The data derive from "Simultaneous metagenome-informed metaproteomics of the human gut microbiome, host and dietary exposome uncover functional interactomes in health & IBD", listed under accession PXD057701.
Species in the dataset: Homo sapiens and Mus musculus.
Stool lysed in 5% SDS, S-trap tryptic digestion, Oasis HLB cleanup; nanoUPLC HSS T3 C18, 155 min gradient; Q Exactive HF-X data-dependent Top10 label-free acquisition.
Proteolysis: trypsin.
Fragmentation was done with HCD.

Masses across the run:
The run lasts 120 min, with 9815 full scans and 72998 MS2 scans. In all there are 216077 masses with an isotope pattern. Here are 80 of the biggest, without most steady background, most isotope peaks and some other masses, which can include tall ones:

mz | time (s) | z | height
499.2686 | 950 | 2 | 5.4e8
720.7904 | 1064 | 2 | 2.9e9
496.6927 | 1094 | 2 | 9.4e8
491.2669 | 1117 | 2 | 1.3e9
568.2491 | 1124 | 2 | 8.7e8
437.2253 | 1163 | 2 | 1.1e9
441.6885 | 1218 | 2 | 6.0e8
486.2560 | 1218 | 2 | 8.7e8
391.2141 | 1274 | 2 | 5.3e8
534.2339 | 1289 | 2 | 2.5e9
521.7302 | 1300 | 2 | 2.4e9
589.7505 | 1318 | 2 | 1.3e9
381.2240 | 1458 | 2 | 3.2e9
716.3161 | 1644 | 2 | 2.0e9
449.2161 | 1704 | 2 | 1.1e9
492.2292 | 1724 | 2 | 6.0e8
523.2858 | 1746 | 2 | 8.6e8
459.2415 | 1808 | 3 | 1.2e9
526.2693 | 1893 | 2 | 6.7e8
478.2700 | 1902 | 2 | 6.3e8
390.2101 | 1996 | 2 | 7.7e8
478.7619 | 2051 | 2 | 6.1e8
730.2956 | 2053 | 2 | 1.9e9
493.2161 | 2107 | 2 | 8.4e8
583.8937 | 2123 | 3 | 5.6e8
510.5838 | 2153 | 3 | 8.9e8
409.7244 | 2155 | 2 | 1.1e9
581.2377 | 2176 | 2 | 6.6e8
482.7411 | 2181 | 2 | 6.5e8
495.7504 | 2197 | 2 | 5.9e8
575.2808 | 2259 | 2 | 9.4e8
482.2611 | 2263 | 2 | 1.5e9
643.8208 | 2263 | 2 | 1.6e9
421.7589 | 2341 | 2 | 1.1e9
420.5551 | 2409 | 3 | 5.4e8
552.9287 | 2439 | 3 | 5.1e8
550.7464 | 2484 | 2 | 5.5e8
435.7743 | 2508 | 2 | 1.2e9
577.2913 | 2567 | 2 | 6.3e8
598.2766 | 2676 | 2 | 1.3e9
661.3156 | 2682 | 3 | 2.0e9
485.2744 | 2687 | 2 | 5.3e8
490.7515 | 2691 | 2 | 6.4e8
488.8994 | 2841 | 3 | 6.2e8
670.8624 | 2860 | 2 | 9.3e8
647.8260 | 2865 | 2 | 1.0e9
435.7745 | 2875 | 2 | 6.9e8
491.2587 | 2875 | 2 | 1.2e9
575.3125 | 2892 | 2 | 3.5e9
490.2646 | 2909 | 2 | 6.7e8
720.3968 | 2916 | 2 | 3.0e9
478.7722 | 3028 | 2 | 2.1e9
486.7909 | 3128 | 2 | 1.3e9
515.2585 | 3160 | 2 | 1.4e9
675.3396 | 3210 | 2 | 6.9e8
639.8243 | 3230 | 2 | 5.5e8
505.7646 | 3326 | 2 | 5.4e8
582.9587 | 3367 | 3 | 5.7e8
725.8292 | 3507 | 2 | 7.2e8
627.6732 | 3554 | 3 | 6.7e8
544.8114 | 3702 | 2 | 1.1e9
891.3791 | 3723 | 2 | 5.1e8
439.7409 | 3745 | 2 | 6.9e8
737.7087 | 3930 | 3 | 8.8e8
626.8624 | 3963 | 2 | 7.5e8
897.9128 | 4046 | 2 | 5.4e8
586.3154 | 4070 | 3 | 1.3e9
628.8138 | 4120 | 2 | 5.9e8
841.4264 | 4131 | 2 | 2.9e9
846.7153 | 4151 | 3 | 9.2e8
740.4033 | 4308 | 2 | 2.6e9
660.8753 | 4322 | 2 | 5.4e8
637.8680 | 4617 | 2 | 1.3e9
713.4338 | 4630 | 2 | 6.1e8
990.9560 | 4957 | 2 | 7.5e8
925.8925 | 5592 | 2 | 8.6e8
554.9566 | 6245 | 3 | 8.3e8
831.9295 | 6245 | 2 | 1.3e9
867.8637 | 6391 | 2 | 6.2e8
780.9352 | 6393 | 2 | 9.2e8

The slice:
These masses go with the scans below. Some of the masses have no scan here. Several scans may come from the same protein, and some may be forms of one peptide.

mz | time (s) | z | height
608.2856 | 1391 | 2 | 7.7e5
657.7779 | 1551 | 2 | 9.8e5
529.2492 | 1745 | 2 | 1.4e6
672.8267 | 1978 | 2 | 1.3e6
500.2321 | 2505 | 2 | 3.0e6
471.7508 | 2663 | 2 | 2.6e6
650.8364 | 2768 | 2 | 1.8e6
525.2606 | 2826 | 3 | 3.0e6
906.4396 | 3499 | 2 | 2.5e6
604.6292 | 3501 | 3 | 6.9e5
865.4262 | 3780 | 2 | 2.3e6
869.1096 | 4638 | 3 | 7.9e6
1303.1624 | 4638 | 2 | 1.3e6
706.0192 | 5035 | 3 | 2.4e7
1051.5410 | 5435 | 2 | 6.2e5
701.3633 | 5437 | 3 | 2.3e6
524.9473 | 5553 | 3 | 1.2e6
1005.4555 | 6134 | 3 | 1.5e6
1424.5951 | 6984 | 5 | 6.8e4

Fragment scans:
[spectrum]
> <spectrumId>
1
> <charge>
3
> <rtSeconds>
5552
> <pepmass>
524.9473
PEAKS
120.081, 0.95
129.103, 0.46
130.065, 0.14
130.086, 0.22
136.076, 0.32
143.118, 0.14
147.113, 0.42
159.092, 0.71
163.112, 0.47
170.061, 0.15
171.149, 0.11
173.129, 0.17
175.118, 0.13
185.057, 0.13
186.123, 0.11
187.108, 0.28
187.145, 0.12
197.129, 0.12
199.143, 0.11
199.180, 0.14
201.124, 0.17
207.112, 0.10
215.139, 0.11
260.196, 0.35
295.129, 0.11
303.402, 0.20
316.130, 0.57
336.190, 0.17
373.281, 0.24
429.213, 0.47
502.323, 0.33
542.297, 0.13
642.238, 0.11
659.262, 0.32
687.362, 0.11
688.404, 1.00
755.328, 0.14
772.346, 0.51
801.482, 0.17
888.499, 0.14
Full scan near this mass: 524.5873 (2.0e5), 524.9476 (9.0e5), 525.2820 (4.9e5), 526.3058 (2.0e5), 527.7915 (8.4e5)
Peptide matches: unknown

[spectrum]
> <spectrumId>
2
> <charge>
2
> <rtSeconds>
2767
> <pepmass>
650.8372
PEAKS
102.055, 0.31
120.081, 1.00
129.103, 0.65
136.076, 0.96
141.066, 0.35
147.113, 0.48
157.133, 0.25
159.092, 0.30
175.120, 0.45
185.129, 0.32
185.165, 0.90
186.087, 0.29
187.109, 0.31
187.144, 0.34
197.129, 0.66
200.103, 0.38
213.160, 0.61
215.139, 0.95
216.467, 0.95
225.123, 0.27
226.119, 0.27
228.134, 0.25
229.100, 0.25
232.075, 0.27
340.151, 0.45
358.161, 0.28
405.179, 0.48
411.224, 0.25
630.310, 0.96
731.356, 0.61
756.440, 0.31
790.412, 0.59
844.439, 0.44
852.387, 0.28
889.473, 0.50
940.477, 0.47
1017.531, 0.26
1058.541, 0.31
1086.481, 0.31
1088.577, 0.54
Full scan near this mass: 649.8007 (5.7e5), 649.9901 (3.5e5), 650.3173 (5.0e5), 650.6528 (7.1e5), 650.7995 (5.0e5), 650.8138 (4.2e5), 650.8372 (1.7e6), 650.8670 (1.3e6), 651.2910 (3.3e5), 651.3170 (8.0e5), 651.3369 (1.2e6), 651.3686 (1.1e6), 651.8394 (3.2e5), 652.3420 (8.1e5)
Peptide matches: none found

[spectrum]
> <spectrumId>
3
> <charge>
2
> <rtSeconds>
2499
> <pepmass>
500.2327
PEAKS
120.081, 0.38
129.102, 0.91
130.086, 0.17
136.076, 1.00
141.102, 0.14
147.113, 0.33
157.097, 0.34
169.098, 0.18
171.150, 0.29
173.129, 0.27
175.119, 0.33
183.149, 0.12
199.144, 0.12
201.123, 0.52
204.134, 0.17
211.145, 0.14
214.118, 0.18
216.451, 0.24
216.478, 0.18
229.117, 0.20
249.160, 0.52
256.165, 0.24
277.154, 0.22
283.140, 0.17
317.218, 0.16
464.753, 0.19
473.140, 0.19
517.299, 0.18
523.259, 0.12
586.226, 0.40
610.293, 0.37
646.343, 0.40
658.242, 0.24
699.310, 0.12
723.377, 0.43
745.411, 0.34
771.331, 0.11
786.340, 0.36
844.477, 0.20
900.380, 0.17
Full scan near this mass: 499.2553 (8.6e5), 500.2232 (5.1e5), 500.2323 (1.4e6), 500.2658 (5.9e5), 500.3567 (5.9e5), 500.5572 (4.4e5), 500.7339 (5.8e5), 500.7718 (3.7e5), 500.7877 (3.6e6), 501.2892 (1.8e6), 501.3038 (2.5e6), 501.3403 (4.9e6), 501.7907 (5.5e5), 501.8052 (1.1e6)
Peptide matches: unknown

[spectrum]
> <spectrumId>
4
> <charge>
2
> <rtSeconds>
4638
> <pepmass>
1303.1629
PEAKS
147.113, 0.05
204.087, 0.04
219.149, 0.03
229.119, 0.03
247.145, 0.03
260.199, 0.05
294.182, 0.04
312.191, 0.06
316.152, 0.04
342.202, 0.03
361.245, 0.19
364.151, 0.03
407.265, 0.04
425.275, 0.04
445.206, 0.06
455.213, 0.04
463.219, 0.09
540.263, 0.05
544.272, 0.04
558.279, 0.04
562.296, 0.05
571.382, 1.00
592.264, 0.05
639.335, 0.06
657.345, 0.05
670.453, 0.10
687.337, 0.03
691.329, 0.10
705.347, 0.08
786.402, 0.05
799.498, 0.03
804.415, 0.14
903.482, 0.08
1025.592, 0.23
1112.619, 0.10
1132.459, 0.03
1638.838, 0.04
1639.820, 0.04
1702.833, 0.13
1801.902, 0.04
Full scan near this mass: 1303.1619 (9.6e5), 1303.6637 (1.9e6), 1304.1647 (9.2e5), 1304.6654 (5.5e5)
Peptide matches:
1) VFSEVELVSNNM(ox)QSPEEVPITLK: 99%
Ion assignments:
147.11 y(1)
219.15 a(2)
229.12 int EV
247.15 b(2)
260.20 y(2)
294.18 int PIT-H2O
312.19 int PIT
316.15 int SEV
342.20 int VEL
361.25 y(3)
364.15 int FSE
425.28 int PITL
445.21 b(4)-H2O
455.21 int PEEV
463.22 b(4)
544.27 b(5)-H2O
562.30 b(5)
571.38 y(5)
670.45 y(6)
691.33 b(6)
786.40 b(7)-H2O
799.50 y(7)
804.42 b(7)
903.48 b(8)
1025.59 y(9)
1112.62 y(10)
1638.84 y(15)-CH4SO
1702.83 y(15)
1801.90 y(16)

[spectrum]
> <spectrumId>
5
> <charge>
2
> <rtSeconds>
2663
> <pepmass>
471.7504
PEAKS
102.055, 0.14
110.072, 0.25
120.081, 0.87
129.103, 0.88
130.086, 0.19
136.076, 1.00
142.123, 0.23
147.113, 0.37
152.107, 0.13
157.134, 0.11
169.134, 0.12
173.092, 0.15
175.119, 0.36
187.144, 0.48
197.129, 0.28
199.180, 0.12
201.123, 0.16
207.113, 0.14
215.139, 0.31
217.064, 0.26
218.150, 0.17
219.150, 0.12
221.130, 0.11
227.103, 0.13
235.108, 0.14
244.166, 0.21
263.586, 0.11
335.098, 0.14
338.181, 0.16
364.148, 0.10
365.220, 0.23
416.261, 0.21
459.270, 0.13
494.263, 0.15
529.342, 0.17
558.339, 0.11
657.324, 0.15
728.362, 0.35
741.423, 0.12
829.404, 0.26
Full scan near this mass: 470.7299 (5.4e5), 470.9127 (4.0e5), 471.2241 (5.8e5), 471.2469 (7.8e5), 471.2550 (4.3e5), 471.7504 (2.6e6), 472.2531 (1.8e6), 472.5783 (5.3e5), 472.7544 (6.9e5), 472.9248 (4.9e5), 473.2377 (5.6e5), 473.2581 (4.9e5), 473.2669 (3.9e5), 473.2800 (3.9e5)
Peptide matches:
1) LTAYEFAK: 99%
Ion assignments:
102.06 E immonium
120.08 F immonium
129.10 y(1)-H2O
130.09 y(1)-NH3
136.08 Y immonium
147.11 y(1)
173.09 int TA
187.14 a(2)
197.13 b(2)-H2O
201.12 y(2)-NH3
207.11 int AY-CO
215.14 b(2)
218.15 y(2)
235.11 int AY
364.15 int AYE
365.22 y(3)
494.26 y(4)
657.32 y(5)
728.36 y(6)
829.40 y(7)

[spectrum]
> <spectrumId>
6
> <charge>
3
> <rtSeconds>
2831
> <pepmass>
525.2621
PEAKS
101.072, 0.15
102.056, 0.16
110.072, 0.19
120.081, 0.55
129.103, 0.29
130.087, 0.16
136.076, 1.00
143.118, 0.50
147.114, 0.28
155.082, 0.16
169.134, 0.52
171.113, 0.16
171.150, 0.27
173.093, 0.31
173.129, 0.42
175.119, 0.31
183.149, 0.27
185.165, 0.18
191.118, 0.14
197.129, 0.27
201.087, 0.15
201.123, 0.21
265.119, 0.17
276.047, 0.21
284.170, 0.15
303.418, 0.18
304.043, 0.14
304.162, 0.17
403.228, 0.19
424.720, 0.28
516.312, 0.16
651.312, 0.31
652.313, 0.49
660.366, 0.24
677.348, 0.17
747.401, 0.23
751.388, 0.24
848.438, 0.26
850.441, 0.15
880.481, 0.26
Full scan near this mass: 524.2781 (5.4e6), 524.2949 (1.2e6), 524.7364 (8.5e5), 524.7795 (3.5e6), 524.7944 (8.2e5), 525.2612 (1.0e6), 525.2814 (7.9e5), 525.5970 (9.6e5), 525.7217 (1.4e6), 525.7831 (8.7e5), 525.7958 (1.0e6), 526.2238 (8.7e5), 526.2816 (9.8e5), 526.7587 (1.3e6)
Peptide matches: none found

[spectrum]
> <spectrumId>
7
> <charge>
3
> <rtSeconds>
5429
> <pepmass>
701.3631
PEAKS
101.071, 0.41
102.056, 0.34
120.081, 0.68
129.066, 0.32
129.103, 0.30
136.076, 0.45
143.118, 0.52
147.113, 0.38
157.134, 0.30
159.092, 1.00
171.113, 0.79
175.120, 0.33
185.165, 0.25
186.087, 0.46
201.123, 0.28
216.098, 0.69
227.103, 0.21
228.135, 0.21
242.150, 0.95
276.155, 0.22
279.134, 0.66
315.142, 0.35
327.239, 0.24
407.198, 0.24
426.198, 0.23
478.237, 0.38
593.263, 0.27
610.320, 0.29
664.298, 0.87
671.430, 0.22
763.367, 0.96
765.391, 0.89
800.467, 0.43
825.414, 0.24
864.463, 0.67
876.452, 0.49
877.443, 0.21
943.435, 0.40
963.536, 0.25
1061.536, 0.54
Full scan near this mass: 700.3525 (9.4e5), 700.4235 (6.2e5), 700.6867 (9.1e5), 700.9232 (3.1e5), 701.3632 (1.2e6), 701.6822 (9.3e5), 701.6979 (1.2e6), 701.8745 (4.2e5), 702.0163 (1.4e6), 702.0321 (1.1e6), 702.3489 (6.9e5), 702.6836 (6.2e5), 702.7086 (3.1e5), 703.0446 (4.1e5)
Peptide matches:
1) TNPEAQALWQVVGSSVIM(ox)R: 90%
Ion assignments:
101.07 Q immonium
102.06 E immonium
159.09 W immonium
175.12 y(1)
216.10 b(2)
426.20 int PEAQ
610.32 int PEAQAL
765.39 y(7)
800.47 y(8)-CH4SO
825.41 b(8)
864.46 y(8)
963.54 y(9)

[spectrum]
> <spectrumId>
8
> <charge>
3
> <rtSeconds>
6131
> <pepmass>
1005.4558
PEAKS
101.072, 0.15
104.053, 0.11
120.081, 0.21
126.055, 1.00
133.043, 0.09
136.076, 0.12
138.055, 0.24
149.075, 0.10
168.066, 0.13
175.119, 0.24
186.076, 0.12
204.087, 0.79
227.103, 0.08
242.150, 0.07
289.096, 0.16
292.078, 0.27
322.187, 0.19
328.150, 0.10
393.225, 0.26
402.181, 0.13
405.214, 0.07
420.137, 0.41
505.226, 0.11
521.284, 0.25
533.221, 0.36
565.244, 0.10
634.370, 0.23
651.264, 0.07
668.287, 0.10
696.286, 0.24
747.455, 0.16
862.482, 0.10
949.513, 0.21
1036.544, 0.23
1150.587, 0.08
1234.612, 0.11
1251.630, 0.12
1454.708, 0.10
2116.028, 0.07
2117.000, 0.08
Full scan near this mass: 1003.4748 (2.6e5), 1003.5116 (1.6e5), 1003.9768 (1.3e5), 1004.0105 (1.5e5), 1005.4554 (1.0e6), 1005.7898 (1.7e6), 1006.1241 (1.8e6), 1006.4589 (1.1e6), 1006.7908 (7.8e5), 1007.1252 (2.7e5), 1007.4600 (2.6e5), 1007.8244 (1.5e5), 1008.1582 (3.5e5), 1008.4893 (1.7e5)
Peptide matches:
1) MC(cam)QLYPET(hexnac)FMC(cam)VTNSSDILQAFR: 60%
2) MC(cam)QLYPETFMC(cam)VT(hexnac)NSSDILQAFR: 15%
3) MC(cam)QLYPETFMC(cam)VTN(hexnac)SSDILQAFR: 5%
Ion assignments, taking the likeliest candidate:
101.07 Q immonium
104.05 M immonium
120.08 F immonium
133.04 C(cam) immonium
136.08 Y immonium
175.12 y(1)
227.10 int PE
242.15 int QL
289.10 int C(cam)Q
292.08 b(2)
322.19 y(2)
393.23 y(3)
402.18 int C(cam)QL
405.21 int QLY
420.14 b(3)
505.23 a(4)
521.28 y(4)
533.22 b(4)
565.24 int C(cam)QLY
634.37 y(5)
668.29 a(5)
696.29 b(5)
747.46 y(6)
862.48 y(7)
949.51 y(8)
1036.54 y(9)
1150.59 y(10)
1234.61 y(11)-NH3
1251.63 y(11)

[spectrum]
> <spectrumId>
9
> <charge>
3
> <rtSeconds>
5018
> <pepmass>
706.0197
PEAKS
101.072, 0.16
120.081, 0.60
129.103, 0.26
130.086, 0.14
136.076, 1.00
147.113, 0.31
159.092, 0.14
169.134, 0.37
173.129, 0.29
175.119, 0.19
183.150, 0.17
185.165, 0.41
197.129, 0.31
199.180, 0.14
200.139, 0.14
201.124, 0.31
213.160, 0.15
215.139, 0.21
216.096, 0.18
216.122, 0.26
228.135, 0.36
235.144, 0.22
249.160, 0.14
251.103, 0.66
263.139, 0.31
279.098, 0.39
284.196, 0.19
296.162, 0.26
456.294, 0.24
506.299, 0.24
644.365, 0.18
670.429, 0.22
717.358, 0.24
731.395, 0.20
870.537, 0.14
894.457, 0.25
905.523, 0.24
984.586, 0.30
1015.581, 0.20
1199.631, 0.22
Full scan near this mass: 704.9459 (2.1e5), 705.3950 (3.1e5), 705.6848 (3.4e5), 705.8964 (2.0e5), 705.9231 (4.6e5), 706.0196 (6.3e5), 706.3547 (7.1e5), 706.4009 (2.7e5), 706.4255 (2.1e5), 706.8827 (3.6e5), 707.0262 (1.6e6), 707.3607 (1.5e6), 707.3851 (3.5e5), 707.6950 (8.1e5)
Peptide matches:
1) DYVPVEGELLFHPGETWK: 60%
Ion assignments:
120.08 F immonium
129.10 y(1)-H2O
130.09 y(1)-NH3
136.08 Y immonium
147.11 y(1)
159.09 W immonium
251.10 a(2)
279.10 b(2)
717.36 y(6)

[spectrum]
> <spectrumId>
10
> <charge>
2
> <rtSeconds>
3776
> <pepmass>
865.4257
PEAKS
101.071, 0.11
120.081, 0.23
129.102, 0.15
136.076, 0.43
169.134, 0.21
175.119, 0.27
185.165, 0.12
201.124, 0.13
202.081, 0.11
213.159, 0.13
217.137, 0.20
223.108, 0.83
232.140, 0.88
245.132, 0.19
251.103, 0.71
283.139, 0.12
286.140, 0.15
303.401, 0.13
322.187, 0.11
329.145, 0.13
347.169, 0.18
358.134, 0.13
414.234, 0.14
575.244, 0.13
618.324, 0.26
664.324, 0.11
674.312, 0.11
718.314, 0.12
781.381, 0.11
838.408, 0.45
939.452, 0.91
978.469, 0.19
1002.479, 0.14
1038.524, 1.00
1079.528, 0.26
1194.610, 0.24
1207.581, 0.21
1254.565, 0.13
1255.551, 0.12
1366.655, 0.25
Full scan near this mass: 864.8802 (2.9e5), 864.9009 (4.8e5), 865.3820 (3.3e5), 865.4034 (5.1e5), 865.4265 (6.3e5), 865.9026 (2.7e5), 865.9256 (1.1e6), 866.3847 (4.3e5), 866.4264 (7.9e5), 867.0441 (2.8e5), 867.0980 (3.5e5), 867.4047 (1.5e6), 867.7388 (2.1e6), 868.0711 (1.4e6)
Peptide matches: no confident match

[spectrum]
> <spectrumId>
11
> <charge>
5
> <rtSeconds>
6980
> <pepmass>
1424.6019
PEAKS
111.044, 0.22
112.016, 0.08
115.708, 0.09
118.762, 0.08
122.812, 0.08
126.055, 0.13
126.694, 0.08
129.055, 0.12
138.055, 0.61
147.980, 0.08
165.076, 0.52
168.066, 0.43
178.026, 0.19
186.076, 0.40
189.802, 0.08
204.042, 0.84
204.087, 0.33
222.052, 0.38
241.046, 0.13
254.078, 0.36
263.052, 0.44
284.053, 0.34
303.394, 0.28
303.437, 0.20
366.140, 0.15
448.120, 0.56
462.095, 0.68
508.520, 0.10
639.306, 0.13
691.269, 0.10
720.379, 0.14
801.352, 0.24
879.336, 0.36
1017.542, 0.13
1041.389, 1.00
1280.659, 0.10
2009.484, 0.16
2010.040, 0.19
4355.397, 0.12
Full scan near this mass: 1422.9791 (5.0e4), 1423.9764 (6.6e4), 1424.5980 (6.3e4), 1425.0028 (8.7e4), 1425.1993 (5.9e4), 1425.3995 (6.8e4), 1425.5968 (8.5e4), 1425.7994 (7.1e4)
Peptide matches: no reliable match

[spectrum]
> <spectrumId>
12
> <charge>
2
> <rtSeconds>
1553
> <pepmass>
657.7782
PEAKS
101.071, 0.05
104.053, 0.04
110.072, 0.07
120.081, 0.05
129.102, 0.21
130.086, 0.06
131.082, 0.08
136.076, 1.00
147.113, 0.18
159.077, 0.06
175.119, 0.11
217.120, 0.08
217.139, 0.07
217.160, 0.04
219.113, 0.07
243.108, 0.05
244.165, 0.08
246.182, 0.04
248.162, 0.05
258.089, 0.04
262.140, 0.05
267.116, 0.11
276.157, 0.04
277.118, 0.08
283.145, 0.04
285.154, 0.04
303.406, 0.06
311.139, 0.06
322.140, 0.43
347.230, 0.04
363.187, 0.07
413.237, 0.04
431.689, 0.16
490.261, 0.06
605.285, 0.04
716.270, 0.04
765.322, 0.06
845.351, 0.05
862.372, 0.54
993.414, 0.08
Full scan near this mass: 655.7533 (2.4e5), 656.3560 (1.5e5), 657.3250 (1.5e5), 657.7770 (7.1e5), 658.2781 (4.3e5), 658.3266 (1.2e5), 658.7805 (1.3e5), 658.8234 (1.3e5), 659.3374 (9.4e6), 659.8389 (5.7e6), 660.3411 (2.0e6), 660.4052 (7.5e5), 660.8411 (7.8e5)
Peptide matches:
1) SAYMPC(cam)DTQNK: 99%
Ion assignments:
101.07 Q immonium
104.05 M immonium
129.10 y(1)-H2O
130.09 y(1)-NH3
131.08 a(2)
136.08 Y immonium
147.11 y(1)
159.08 b(2)
243.11 int QN
258.09 int PC(cam)
322.14 b(3)
431.69 y(7)^2
490.26 y(4)
605.29 y(5)
716.27 int PC(cam)DTQN
765.32 y(6)
845.35 y(7)-NH3
862.37 y(7)
993.41 y(8)

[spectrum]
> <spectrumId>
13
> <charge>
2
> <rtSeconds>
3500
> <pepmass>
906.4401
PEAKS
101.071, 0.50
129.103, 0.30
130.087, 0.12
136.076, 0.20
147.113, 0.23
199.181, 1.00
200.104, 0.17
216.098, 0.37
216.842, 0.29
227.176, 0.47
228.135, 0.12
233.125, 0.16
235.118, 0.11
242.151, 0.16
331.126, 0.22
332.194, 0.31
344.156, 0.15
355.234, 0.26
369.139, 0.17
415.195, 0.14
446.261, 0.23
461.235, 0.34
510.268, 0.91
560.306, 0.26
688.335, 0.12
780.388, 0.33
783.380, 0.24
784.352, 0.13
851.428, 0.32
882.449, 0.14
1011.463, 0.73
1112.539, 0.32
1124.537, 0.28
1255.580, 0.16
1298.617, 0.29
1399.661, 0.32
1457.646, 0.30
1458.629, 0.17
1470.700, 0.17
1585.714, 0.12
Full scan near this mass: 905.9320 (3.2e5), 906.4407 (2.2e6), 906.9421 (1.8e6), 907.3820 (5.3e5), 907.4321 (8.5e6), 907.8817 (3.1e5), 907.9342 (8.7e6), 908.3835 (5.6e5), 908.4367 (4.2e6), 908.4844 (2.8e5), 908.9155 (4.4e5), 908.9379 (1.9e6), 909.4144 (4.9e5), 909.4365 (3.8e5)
Peptide matches:
1) IIQSDMLC(cam)AGYVEGQK: 99%
Ion assignments:
101.07 Q immonium
129.10 y(1)-H2O
130.09 y(1)-NH3
136.08 Y immonium
147.11 y(1)
199.18 a(2)
227.18 b(2)
242.15 int IQ
331.13 int QSD
332.19 y(3)
355.23 b(3)
461.24 y(4)
560.31 y(5)
688.34 b(6)
780.39 y(7)
784.35 y(14)-H2O^2
851.43 y(8)
1011.46 y(9)
1124.54 y(10)
1255.58 y(11)
1457.65 y(13)
1585.71 y(14)
Likely interfering peptide: SGAQATWTEVSWPHEK/2 at m/z 907.43, with b(3) 216.10, b(4) 344.16, b(5) 415.20, y(4) 510.27, y(6) 783.38, y(7) 882.45, y(9) 1112.54, y(10) 1298.62, y(11) 1399.66, y(12) 1470.70

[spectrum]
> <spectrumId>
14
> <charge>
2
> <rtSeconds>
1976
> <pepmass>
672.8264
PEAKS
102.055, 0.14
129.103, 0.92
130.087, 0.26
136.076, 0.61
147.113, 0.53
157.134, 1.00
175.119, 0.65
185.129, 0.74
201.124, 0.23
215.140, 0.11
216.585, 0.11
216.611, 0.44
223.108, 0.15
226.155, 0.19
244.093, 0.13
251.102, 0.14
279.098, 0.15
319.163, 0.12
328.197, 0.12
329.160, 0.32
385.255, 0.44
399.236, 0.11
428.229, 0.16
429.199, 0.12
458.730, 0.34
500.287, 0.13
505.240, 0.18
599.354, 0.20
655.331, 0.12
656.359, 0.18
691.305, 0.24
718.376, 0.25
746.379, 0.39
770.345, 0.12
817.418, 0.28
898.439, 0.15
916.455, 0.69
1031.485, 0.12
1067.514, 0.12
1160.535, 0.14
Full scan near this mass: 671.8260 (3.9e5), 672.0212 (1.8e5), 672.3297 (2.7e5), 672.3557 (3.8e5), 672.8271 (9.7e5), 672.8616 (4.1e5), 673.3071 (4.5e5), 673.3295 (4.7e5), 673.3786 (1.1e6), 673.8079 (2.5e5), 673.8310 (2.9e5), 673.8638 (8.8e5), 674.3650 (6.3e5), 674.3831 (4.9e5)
Peptide matches: unidentified

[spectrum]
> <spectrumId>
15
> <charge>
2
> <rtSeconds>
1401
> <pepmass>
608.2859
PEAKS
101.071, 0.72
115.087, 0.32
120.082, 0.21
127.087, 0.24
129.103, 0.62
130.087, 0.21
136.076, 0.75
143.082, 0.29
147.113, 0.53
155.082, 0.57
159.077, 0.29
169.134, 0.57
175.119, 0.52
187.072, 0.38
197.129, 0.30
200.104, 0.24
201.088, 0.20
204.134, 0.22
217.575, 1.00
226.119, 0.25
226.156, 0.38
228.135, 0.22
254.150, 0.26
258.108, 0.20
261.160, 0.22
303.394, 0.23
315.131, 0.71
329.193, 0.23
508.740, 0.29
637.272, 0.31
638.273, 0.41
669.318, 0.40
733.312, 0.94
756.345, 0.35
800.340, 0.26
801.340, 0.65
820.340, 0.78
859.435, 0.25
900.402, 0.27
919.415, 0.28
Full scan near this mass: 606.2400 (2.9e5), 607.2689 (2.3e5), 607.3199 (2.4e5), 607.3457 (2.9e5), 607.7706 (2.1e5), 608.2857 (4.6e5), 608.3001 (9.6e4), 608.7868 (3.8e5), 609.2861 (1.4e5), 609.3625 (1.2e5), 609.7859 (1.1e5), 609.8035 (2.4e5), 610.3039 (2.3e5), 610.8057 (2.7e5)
Peptide matches:
1) AAGPVSPM(ox)C(cam)PGR: 90%
Ion assignments:
115.09 a(2)
143.08 b(2)
175.12 y(1)
200.10 b(3)
226.12 int AGP
254.15 int GPV
329.19 y(3)
508.74 y(9)^2
669.32 y(6)-CH4SO
733.31 y(6)
756.35 y(7)-CH4SO
820.34 y(7)
919.42 y(8)

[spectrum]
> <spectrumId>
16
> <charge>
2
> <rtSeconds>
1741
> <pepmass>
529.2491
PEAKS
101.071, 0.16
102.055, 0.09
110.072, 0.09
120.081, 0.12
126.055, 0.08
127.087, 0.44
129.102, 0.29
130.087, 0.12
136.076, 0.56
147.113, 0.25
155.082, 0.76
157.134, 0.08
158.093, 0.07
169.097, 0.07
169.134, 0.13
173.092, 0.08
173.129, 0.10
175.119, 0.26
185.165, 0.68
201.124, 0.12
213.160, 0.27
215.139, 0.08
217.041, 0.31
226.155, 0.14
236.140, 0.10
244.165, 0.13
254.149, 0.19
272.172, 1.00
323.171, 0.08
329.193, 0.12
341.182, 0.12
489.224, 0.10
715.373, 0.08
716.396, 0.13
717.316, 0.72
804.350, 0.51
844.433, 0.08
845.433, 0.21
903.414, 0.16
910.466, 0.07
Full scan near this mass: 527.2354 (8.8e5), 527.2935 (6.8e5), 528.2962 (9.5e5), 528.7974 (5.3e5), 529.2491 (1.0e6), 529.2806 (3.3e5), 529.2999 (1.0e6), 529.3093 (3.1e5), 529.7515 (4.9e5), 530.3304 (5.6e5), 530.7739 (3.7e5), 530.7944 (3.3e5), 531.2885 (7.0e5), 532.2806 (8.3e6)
Peptide matches:
1) GPVSPMC(cam)PGR: 99%
Ion assignments:
127.09 a(2)
155.08 b(2)
158.09 y(1)-NH3
175.12 y(1)
226.16 a(3)
236.14 b(3)-H2O
254.15 b(3)
323.17 b(4)-H2O
329.19 y(3)
341.18 b(4)
489.22 y(4)
717.32 y(6)
804.35 y(7)
903.41 y(8)

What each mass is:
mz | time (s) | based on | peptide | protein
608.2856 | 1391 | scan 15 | AAGPVSPM(ox)C(cam)PGR | Ahsg
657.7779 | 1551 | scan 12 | SAYMPC(cam)DTQNK | Dpep1
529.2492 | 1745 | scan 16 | GPVSPMC(cam)PGR | Ahsg
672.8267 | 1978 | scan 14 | not assigned | -
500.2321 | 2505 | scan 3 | not assigned | -
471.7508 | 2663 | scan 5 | LTAYEFAK | Hsd17b11 (or a close relative)
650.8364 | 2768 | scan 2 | not assigned | -
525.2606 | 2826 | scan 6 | not assigned | -
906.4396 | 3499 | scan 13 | IIQSDMLC(cam)AGYVEGQK | Prss30
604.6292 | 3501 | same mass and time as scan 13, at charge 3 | IIQSDMLC(cam)AGYVEGQK | Prss30
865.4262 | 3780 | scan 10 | not assigned | -
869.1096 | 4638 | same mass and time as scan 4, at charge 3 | VFSEVELVSNNM(ox)QSPEEVPITLK | Dpep1
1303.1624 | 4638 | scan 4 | VFSEVELVSNNM(ox)QSPEEVPITLK | Dpep1
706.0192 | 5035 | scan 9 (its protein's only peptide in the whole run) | DYVPVEGELLFHPGETWK (uncertain) | Itgb4, if the peptide is right (rests on one peptide)
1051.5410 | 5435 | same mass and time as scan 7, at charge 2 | TNPEAQALWQVVGSSVIM(ox)R | Lgals3bp
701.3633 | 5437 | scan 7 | TNPEAQALWQVVGSSVIM(ox)R | Lgals3bp
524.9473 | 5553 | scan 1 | not assigned | -
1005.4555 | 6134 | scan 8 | MC(cam)QLYPET(hexnac)FMC(cam)VTNSSDILQAFR (uncertain) | Dpep1, if the peptide is right
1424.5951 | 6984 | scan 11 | not assigned | -

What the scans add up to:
- Scans 4 and 12: 2 peptides of Dipeptidase 1 (Dpep1, P31428, Mus musculus). These scans cover residues 82-92 and 349-371 of its 410 residues. Scan 8 may belong here too.
- Scans 15 and 16: 2 peptides of Alpha-2-HS-glycoprotein (Ahsg, P29699, Mus musculus). These scans cover residues 328-339 of its 345 residues.